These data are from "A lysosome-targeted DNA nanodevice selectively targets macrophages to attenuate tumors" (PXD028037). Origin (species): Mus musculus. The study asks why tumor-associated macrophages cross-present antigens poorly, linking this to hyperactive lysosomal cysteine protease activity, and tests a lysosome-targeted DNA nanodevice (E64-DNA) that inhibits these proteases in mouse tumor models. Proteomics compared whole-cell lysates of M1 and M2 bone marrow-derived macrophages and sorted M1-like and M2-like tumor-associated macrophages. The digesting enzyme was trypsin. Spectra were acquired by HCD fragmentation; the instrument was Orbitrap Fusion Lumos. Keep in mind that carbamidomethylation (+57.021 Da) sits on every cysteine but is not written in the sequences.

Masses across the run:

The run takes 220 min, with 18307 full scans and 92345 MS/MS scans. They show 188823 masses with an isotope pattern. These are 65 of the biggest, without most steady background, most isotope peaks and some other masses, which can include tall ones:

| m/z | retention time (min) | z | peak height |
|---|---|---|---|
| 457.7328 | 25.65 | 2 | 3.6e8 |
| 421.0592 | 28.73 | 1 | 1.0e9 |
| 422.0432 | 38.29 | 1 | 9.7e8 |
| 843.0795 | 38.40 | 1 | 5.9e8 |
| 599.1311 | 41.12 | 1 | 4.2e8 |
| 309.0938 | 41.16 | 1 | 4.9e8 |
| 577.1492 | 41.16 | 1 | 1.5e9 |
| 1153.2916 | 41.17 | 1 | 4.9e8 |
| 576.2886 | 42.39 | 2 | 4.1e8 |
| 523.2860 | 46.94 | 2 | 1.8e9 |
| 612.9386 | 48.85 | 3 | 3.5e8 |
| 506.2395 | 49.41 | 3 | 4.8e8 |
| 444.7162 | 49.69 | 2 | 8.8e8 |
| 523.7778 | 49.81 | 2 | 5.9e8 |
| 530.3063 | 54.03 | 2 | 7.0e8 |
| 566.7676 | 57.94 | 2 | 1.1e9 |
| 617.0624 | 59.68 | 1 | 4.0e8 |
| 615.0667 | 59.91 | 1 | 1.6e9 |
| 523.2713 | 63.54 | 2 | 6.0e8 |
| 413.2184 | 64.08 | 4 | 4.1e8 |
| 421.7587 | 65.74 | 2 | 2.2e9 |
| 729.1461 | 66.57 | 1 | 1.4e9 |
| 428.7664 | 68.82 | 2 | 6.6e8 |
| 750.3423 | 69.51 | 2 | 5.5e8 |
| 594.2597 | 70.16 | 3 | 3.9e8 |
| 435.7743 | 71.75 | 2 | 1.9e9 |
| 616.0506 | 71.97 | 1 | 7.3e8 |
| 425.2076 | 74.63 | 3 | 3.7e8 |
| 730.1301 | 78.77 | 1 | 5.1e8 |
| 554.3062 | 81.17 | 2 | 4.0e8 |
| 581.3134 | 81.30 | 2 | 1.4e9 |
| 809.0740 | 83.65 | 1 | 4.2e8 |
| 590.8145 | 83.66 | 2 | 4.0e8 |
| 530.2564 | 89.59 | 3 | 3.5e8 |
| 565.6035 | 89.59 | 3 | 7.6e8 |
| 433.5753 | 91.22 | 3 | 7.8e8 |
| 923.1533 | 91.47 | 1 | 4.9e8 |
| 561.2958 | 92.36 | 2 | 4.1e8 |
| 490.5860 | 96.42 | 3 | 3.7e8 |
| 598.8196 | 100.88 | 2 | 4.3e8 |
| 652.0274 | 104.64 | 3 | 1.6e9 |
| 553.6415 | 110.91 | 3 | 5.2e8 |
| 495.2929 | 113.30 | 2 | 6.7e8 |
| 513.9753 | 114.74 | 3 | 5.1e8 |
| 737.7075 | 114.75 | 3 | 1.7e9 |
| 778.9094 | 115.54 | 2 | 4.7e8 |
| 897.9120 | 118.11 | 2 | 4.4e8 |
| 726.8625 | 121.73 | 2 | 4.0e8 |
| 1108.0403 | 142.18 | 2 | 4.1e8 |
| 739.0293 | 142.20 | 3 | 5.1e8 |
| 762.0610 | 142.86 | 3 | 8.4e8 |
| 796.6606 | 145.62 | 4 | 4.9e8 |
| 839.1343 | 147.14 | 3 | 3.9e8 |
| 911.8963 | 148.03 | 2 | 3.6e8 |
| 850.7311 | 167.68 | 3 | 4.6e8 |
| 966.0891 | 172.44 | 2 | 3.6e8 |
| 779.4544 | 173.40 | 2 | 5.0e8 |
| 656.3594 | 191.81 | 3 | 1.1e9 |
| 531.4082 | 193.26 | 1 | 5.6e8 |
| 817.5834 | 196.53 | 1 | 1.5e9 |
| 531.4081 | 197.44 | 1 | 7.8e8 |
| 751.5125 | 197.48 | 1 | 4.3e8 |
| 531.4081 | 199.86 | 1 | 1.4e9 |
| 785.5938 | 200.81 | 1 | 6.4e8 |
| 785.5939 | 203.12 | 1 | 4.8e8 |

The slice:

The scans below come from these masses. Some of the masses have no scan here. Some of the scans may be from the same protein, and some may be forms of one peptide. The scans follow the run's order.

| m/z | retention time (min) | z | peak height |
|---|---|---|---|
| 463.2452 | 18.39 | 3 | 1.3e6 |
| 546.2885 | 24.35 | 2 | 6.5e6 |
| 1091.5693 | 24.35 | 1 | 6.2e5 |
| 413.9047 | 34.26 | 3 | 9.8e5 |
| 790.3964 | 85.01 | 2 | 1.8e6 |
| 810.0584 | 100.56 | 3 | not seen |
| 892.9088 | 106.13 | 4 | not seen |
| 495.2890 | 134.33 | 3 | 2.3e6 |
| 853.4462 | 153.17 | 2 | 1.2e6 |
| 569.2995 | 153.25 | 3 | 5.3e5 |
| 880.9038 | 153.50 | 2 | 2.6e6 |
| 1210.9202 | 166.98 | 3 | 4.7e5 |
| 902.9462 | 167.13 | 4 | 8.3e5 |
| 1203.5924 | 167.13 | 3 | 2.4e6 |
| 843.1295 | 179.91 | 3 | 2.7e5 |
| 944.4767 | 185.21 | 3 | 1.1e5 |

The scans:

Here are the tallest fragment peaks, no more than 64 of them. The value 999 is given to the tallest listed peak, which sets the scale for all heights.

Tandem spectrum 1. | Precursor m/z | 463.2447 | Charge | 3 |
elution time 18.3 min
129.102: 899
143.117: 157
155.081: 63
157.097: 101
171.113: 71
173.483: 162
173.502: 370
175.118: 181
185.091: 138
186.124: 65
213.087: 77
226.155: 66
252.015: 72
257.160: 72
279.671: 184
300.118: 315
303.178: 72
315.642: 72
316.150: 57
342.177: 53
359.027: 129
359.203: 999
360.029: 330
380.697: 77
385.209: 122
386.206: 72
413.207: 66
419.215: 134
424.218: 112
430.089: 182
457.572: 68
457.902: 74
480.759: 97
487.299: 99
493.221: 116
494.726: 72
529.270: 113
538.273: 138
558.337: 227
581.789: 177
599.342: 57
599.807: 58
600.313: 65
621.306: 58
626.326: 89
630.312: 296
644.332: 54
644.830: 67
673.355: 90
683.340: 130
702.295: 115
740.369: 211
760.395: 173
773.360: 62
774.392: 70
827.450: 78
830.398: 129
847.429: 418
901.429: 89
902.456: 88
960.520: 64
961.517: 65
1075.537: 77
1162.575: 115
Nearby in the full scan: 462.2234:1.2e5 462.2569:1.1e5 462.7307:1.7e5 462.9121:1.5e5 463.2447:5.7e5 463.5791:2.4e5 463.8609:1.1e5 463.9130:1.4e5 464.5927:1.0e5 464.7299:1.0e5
What each peak is: 175.118 -> y1 +R, 359.203 -> y3 +PS, 487.299 -> y4 +K, 558.337 -> y5 +A, 279.671 -> y5^2, 760.395 -> y7 +SD, 380.697 -> y7^2, 847.429 -> y8 +S, 424.218 -> y8^2, 960.520 -> y9 +I, 480.759 -> y9^2, 1075.537 -> y10 +D, 538.273 -> y10^2, 1162.575 -> y11 +S, 581.789 -> y11^2, 630.312 -> y12^2 +P, 226.155 -> b2 +KP, 157.097 -> b3^2 +S, 830.398 -> b8, 901.429 -> b9 +A, 342.177 -> y3-17, 529.270 -> y10-18^2, 621.306 -> y12-18^2, 457.572 -> precursor-17^3, 185.091 -> int PS, 300.118 -> int PSD, 316.150 -> int SDI, 961.517 -> y9 M+1
Peptide: KPSDISSDAKPSR
Est. probability: 0.99
Not ruled out: none
Protein: Papillary Renal Cell carcinoma (Translocation-associated) (Prcc, Q9EQC8)

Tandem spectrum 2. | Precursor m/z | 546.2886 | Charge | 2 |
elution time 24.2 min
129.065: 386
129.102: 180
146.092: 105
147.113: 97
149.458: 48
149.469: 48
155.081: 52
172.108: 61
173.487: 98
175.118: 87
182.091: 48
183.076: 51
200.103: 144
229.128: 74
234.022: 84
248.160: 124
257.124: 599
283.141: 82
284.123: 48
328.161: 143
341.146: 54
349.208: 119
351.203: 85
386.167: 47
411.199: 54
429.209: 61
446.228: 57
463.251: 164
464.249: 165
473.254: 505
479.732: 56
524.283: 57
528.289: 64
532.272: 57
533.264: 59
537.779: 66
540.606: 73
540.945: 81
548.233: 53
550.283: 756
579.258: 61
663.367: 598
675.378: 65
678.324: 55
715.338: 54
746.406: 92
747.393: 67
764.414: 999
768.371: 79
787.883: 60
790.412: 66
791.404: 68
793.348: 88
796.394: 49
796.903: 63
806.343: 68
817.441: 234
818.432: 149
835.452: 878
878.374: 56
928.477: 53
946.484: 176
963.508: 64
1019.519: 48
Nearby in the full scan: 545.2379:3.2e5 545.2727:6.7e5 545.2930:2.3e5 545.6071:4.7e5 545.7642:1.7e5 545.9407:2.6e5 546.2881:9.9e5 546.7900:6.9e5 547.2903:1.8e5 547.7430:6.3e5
What each peak is: 147.113 -> y1 +K, 248.160 -> y2 +T, 349.208 -> y3 +T, 463.251 -> y4 +N, 550.283 -> y5 +S, 663.367 -> y6 +L, 764.414 -> y7 +T, 835.452 -> y8 +A, 963.508 -> y9 +Q, 129.065 -> b2 +GA, 257.124 -> b3 +Q, 328.161 -> b4 +A, 429.209 -> b5 +T, 129.102 -> y1-18, 446.228 -> y4-17, 532.272 -> y5-18, 746.406 -> y7-18, 747.393 -> y7-17, 817.441 -> y8-18, 818.432 -> y8-17, 946.484 -> y9-17, 473.254 -> y9-18^2, 411.199 -> b5-18, 524.283 -> b6-18, 229.128 -> a3, 537.779 -> precursor-17^2, 172.108 -> int AQ-28, 200.103 -> int AQ
Peptide: GAQATLSNTTK
Est. probability: 0.99
Not ruled out: none
Protein: Protein flightless-1 homolog (Flii, Q9JJ28)

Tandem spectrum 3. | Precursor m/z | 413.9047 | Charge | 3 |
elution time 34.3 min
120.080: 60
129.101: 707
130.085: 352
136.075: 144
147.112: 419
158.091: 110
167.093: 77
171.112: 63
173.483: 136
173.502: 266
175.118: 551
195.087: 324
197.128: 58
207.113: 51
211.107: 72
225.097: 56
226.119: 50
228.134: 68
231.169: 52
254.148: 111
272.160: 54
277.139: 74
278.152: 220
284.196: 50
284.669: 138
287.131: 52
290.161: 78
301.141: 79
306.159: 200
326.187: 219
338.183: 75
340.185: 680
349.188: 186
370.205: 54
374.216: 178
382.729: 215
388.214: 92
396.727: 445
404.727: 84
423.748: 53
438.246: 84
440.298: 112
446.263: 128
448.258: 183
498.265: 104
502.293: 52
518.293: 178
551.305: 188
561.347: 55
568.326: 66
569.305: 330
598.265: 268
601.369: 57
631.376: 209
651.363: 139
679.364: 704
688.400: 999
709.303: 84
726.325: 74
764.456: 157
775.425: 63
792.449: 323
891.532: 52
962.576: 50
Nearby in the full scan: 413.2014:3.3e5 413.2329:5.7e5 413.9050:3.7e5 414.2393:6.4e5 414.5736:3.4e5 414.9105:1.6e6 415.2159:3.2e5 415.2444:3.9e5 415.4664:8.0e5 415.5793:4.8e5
What each peak is: 147.112 -> y1 +K, 278.152 -> y2 +M, 349.188 -> y3 +A, 448.258 -> y4 +V, 561.347 -> y5 +I, 551.305 -> b5, 679.364 -> b6 +Q, 340.185 -> b6^2, 792.449 -> b7 +I, 396.727 -> b7^2, 446.263 -> b8^2 +V, 129.101 -> y1-18, 130.085 -> y1-17, 277.139 -> b2-17, 775.425 -> b7-17, 388.214 -> b7-17^2, 651.363 -> a6, 764.456 -> a7, 284.196 -> int IVA
Peptide: HRVTGQIVAMK
Est. probability: 0.99
Not ruled out: none
Protein: Cyclin-dependent kinase 1 (Cdk1, P11440)

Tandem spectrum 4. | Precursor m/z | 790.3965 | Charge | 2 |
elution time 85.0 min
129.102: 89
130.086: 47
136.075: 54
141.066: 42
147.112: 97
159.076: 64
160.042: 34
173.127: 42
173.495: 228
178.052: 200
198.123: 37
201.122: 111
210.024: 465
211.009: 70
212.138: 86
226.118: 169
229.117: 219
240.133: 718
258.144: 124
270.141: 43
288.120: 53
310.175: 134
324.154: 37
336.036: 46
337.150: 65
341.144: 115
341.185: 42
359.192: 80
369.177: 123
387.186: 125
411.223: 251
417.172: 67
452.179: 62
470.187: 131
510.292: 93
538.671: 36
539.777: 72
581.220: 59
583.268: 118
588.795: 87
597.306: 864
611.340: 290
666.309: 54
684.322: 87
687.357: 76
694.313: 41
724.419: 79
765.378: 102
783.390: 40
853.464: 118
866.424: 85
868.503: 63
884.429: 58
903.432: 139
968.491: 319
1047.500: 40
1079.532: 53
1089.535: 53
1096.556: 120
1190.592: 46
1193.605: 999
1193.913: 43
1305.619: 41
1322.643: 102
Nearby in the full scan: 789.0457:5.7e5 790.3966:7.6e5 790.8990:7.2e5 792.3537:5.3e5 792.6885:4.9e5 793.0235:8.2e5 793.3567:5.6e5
What each peak is: 147.112 -> y1 +K, 310.175 -> y2 +Y, 411.223 -> y3 +T, 510.292 -> y4 +V, 611.340 -> y5 +T, 724.419 -> y6 +I, 853.464 -> y7 +E, 968.491 -> y8 +D, 1096.556 -> y9 +Q, 1193.605 -> y10 +P, 597.306 -> y10^2, 1322.643 -> y11 +E, 159.076 -> b2 +GT, 258.144 -> b3 +V, 387.186 -> b4 +E, 129.102 -> y1-18, 130.086 -> y1-17, 1079.532 -> y9-17, 539.777 -> y9-18^2, 588.795 -> y10-17^2, 1305.619 -> y11-17, 141.066 -> b2-18, 240.133 -> b3-18, 369.177 -> b4-18, 359.192 -> a4, 173.127 -> int TV-28, 198.123 -> int PQ-28, 201.122 -> int TV, 226.118 -> int PQ, 229.117 -> int VE, 341.144 -> int PQD, 470.187 -> int EPQD, 583.268 -> int PQDEI, 684.322 -> int PQDEIT, 136.075 -> imm Y
Peptide: GTVEPQDEITVTYK
Est. probability: 0.99
Not ruled out: none
Protein: Calcium uniporter regulatory subunit MCUb, mitochondrial (Mcub, Q810S1)

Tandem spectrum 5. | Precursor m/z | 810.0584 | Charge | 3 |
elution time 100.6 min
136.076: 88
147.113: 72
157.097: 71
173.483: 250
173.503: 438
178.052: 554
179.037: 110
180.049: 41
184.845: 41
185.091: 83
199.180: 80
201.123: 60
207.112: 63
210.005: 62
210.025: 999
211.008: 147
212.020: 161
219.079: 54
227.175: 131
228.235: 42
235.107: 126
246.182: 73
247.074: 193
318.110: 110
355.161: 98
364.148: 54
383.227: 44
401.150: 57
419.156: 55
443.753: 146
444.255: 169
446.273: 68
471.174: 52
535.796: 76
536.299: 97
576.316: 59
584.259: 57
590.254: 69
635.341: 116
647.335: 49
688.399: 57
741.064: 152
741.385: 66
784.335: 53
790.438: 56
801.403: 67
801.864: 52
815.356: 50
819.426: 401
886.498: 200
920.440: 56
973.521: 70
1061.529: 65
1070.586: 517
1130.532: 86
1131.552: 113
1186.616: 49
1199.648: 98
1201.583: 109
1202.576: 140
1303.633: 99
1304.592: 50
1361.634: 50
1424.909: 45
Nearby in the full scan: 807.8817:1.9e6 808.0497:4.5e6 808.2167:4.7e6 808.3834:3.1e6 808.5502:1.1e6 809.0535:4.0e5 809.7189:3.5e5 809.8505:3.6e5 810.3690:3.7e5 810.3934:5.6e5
What each peak is: 446.273 -> y4, 688.399 -> y6 +LE, 886.498 -> y8 +PT, 443.753 -> y8^2, 973.521 -> y9 +S, 1070.586 -> y10 +P, 535.796 -> y10^2, 635.341 -> y13^2 +AGA, 235.107 -> b2 +YA, 364.148 -> b3 +E, 815.356 -> b7, 207.112 -> a2, 355.161 -> int EPQ, 136.076 -> imm Y, 536.299 -> y10^2 M+1
Peptide: YAEPEPQEGASAGAPSPTLELASR
Est. probability: 0.90
Not ruled out: none
Protein: BTB/POZ domain-containing protein KCTD12 (Kctd12, Q6WVG3)

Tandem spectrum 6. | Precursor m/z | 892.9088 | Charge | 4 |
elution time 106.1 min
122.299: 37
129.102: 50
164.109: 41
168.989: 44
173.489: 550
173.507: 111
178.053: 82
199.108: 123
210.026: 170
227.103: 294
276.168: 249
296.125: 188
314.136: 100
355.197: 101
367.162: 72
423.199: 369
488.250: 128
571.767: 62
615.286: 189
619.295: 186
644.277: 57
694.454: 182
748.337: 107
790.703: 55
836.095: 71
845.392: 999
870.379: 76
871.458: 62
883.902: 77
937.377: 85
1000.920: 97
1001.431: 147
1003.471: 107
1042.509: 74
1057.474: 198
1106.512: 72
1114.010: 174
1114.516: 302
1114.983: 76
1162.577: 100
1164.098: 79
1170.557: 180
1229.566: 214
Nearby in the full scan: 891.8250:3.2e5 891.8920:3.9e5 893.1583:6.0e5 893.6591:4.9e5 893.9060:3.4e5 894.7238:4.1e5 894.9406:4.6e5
What each peak is: 276.168 -> y2 +TR, 488.250 -> y4 +PD, 619.295 -> y5 +M, 748.337 -> y6 +E, 845.392 -> y7 +P, 423.199 -> y7^2, 1003.471 -> y9 +SA, 1229.566 -> y11 +PE, 615.286 -> y11^2, 870.379 -> b8, 1000.920 -> b18^2, 1057.474 -> b19^2 +I, 1114.010 -> b20^2 +I, 1170.557 -> b21^2 +L, 1114.516 -> y10-18, 296.125 -> int PES-18, 314.136 -> int PES, 694.454 -> int PEKIIL
Peptide: THEDTTGQCGAETEEPEKIILPESAPEMPDTR
Est. probability: 0.90
Not ruled out: none
Protein: a variant or close relative of A-kinase anchor protein 13 (Akap13, E9Q394)

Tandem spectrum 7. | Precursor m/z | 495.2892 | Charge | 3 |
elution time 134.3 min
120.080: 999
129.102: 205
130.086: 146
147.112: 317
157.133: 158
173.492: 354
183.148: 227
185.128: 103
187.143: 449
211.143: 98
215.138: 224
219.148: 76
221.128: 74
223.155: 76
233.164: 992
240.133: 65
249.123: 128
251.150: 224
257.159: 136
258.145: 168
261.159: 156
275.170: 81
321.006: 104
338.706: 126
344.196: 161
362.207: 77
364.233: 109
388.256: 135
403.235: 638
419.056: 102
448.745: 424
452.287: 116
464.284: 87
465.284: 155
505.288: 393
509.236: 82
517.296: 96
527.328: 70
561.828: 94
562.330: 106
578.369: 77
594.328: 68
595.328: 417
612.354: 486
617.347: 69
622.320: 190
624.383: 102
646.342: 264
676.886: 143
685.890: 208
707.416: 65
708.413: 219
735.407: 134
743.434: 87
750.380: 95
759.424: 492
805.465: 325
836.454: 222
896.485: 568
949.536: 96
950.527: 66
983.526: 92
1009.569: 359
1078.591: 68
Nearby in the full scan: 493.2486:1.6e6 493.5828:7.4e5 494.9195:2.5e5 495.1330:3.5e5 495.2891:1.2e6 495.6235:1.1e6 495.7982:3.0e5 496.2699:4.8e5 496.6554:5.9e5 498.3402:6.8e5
What each peak is: 147.112 -> y1 +K, 275.170 -> y2 +Q, 388.256 -> y3 +I, 517.296 -> y4 +E, 646.342 -> y5 +E, 759.424 -> y6 +L, 896.485 -> y7 +H, 448.745 -> y7^2, 1009.569 -> y8 +L, 505.288 -> y8^2, 561.828 -> y9^2 +I, 612.354 -> y10^2 +T, 685.890 -> y11^2 +F, 261.159 -> b2 +LF, 362.207 -> b3 +T, 129.102 -> y1-18, 130.086 -> y1-17, 257.159 -> y2-18, 258.145 -> y2-17, 676.886 -> y11-18^2, 344.196 -> b3-18, 707.416 -> b6-18, 1078.591 -> b9-18, 233.164 -> a2, 187.143 -> int TI-28, 215.138 -> int TI, 221.128 -> int FT-28, 223.155 -> int LH-28, 249.123 -> int FT, 251.150 -> int LH, 364.233 -> int ILH, 465.284 -> int TILH, 509.236 -> int HLEE, 120.080 -> imm F, 562.330 -> y9^2 M+1
Peptide: LFTILHLEEIQK
Est. probability: 0.99
Not ruled out: none
Protein: Calcium uniporter regulatory subunit MCUb, mitochondrial (Mcub, Q810S1)

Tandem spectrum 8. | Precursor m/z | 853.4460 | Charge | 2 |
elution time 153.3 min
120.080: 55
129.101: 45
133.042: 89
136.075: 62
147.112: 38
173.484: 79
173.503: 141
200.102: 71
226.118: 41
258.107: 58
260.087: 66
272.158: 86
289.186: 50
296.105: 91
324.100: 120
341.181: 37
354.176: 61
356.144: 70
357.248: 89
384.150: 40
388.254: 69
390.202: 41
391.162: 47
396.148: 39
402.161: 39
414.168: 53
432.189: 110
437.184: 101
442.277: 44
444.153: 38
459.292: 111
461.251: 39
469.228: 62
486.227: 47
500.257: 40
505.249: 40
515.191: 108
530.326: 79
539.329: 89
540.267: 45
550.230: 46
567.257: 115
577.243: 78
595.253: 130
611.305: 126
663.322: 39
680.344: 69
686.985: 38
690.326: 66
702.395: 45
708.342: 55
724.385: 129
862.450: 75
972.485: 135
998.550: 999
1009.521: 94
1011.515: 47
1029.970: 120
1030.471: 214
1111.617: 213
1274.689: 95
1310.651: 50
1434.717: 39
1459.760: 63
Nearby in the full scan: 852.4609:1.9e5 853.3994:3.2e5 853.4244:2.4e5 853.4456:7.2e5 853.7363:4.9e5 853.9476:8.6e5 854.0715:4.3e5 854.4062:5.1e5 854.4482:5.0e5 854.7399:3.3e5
What each peak is: 147.112 -> y1 +K, 388.254 -> y3 +LQ, 459.292 -> y4 +A, 530.326 -> y5 +A, 998.550 -> y9, 1111.617 -> y10 +L, 1274.689 -> y11 +Y, 1434.717 -> y12 +C, 272.158 -> b3 +TGL, 432.189 -> b4 +C, 595.253 -> b5 +Y, 708.342 -> b6 +L, 129.101 -> y1-18, 577.243 -> b5-18, 690.326 -> b6-18, 567.257 -> a5, 680.344 -> a6, 356.144 -> int PEE, 437.184 -> int LCY, 469.228 -> int LPEE, 540.267 -> int PEELA, 611.305 -> int PEELAA, 133.042 -> imm C(cam), 136.075 -> imm Y
Peptide: TGLCYLPEELAALQK
Est. probability: 0.99
Not ruled out: none
Protein: Protein flightless-1 homolog (Flii, Q9JJ28)

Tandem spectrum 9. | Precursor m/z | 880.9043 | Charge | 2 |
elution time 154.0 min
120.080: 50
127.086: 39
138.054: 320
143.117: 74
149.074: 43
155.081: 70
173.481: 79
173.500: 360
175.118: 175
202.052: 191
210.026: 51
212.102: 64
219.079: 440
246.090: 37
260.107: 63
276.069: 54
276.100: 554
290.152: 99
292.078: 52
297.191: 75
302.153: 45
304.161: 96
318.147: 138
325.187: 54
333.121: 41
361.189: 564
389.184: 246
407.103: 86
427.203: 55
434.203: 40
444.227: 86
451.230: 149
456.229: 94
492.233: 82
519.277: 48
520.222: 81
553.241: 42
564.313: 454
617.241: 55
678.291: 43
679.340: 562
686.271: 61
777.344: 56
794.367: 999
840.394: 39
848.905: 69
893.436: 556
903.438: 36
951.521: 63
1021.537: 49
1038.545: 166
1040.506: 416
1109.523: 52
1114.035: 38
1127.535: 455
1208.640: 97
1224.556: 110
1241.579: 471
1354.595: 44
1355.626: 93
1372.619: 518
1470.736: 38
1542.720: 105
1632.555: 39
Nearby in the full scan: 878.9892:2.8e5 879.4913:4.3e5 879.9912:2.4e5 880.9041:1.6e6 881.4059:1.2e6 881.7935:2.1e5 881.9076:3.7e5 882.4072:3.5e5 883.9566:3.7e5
What each peak is: none
Peptide: unknown

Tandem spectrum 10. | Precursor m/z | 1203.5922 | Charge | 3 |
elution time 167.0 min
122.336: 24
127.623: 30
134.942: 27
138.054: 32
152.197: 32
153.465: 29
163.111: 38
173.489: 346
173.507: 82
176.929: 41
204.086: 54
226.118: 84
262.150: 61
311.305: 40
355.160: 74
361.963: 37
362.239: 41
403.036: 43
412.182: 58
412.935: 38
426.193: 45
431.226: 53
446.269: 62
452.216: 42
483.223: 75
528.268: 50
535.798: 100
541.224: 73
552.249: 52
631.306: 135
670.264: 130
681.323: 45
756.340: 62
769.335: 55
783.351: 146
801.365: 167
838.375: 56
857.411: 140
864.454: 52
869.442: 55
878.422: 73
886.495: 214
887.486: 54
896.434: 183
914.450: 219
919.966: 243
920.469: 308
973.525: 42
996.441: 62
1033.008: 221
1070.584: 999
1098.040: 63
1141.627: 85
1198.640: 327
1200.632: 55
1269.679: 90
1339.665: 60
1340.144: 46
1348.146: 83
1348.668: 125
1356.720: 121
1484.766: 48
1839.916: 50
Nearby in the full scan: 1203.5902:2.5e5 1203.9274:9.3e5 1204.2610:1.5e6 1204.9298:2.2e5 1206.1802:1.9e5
Against scan 5, this peptide measures about 1180.60 Da heavier. The peaks in common include scan 5's y4, y8, y9, y10 and y10^2.
What each peak is: 262.150 -> y2 +SR, 446.269 -> y4 +LA, 886.495 -> y8, 973.525 -> y9 +S, 1070.584 -> y10 +P, 535.798 -> y10^2, 1141.627 -> y11 +A, 1198.640 -> y12 +G, 1269.679 -> y13 +A, 1356.720 -> y14 +S, 1484.766 -> y16 +GA, 919.966 -> y19^2 +PQE, 1033.008 -> y21^2 +PE, 1348.146 -> y27^2, 801.365 -> b8, 914.450 -> b9 +L, 1339.665 -> y14-17, 426.193 -> b5-18, 541.224 -> b6-18, 670.264 -> b7-18, 783.351 -> b8-18, 896.434 -> b9-18, 226.118 -> int PQ, 355.160 -> int EPQ, 412.182 -> int PQEG, 431.226 -> int PLGY, 452.216 -> int PEPQ, 631.306 -> int PLGYAE, 920.469 -> y19^2 M+1
Peptide: EGSLGDELLPLGYAEPEPQEGASAGAPSPTLELASR
Est. probability: 0.90
Not ruled out: none
Protein: BTB/POZ domain-containing protein KCTD12 (Kctd12, Q6WVG3)

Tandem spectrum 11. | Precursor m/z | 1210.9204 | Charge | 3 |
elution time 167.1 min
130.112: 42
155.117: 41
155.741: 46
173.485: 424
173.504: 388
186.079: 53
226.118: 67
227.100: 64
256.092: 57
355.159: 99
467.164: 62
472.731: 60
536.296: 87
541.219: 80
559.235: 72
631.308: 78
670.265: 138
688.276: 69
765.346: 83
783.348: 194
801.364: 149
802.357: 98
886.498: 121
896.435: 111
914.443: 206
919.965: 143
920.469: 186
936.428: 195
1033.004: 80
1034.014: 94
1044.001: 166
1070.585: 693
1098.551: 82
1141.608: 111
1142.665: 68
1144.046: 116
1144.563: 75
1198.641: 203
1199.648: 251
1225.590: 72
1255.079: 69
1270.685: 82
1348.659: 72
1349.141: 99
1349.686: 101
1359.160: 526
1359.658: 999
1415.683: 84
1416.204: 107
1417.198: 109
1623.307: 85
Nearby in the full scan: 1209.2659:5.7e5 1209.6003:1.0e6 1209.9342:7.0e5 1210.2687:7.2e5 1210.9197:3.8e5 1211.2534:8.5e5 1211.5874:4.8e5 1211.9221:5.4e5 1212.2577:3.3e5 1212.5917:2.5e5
What each peak is: 886.498 -> y8, 1070.585 -> y10 +PS, 1141.608 -> y11 +A, 1198.641 -> y12 +G, 919.965 -> y19^2, 1044.001 -> y21^2 +PE(+21.98), 1144.046 -> y23^2 +AE, 1225.590 -> y24^2 +Y, 1359.160 -> y27^2 +PLG, 559.235 -> b6, 688.276 -> b7 +E, 801.364 -> b8 +L, 914.443 -> b9 +L, 1415.683 -> b14, 256.092 -> b3-18, 541.219 -> b6-18, 670.265 -> b7-18, 783.348 -> b8-18, 896.435 -> b9-18, 226.118 -> int PQ, 355.159 -> int PQE, 631.308 -> int PLGYAE, 920.469 -> y19^2 M+1, 1199.648 -> y12 M+1, 1359.658 -> y27^2 M+1
Peptide: EGSLGDELLPLGYAEPEPQEGASAGAPSPTLELASR, carrying a sodium ion in place of a proton (+21.982 Da) at an undetermined site
Est. probability: 0.40
Not ruled out: none
Protein: BTB/POZ domain-containing protein KCTD12 (Kctd12, Q6WVG3), if the peptide is right

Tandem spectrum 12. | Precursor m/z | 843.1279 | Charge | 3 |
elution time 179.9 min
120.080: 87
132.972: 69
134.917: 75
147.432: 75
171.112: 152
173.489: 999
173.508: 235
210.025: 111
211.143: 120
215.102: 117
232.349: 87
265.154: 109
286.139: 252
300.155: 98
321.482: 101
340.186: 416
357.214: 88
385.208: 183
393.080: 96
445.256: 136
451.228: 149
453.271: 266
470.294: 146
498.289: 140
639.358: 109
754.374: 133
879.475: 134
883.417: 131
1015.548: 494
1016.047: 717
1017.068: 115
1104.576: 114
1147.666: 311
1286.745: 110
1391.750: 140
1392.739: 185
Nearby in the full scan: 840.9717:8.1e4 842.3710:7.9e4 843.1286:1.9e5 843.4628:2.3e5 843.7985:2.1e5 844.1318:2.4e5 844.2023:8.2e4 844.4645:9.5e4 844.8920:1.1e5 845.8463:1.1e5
What each peak is: 1147.666 -> y10, 1391.750 -> y12 +DE, 1015.548 -> y17^2, 215.102 -> b2 +VD, 385.208 -> b4 +LG, 498.289 -> b5 +I, 357.214 -> a4, 470.294 -> a5, 286.139 -> int DLG, 340.186 -> int PLE, 453.271 -> int IPLE, 754.374 -> int PLELWD, 120.080 -> imm F, 1016.047 -> y17^2 M+1
Peptide: VDLGIPLELWDEPSVEVTFLKK
Est. probability: 0.60
Not ruled out: none
Protein: Protein canopy homolog 4 (Cnpy4, Q8BQ47), if the peptide is right

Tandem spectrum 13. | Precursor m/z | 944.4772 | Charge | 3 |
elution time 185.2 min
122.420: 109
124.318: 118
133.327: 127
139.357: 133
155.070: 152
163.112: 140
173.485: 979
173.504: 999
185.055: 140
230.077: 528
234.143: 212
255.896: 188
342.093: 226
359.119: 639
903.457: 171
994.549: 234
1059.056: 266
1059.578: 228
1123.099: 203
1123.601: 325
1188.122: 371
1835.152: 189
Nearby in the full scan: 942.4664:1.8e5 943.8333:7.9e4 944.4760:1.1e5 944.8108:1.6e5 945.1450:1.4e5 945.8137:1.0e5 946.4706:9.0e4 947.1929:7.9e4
What each peak is: 234.143 -> y2 +SK, 994.549 -> y19^2, 1059.056 -> y20^2 +E, 1123.099 -> y21^2 +Q, 230.077 -> b2 +DN, 359.119 -> b3 +E, 342.093 -> b3-17, 1123.601 -> y21^2 M+1
Peptide: DNEVEQEDLTQSLSLVKDVIGAVDSK
Est. probability: 0.60
Not ruled out: none
Protein: A-kinase anchor protein 13 (Akap13, E9Q394), if the peptide is right

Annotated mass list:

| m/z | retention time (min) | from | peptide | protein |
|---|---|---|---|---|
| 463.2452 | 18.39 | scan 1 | KPSDISSDAKPSR | Prcc |
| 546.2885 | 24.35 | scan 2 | GAQATLSNTTK | Flii |
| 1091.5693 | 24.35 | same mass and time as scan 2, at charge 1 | GAQATLSNTTK | Flii |
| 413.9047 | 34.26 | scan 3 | HRVTGQIVAMK | Cdk1 |
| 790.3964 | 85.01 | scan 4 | GTVEPQDEITVTYK | Mcub |
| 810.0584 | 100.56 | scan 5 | YAEPEPQEGASAGAPSPTLELASR | Kctd12 |
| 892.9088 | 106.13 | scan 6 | THEDTTGQCGAETEEPEKIILPESAPEMPDTR | a variant or close relative of Akap13 |
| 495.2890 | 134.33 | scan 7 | LFTILHLEEIQK | Mcub |
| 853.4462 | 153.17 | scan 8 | TGLCYLPEELAALQK | Flii |
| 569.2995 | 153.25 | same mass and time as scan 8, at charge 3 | TGLCYLPEELAALQK | Flii |
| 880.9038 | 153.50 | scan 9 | unknown | - |
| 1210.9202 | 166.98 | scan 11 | EGSLGDELLPLGYAEPEPQEGASAGAPSPTLELASR with a sodium ion in place of a proton (+21.982 Da); the site is not settled (only a guess) | Kctd12, if the peptide is right |
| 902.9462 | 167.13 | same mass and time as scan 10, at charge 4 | EGSLGDELLPLGYAEPEPQEGASAGAPSPTLELASR | Kctd12 |
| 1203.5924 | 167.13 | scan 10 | EGSLGDELLPLGYAEPEPQEGASAGAPSPTLELASR | Kctd12 |
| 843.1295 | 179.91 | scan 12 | VDLGIPLELWDEPSVEVTFLKK (uncertain) | Cnpy4, if the peptide is right |
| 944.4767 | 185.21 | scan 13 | DNEVEQEDLTQSLSLVKDVIGAVDSK (uncertain) | Akap13, if the peptide is right |

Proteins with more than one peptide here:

- Scans 2 and 8: 2 peptides of Protein flightless-1 homolog (Flii, Q9JJ28). These scans cover residues 43-57 and 661-671 of its 1271 residues.
- Scans 4 and 7: 2 peptides of Calcium uniporter regulatory subunit MCUb, mitochondrial (Mcub, Q810S1). These scans cover residues 61-74 and 180-191 of its 345 residues.
- Scans 5 and 10: 2 peptides of BTB/POZ domain-containing protein KCTD12 (Kctd12, Q6WVG3). These scans cover residues 151-186 of its 327 residues. Scan 11 may belong here too.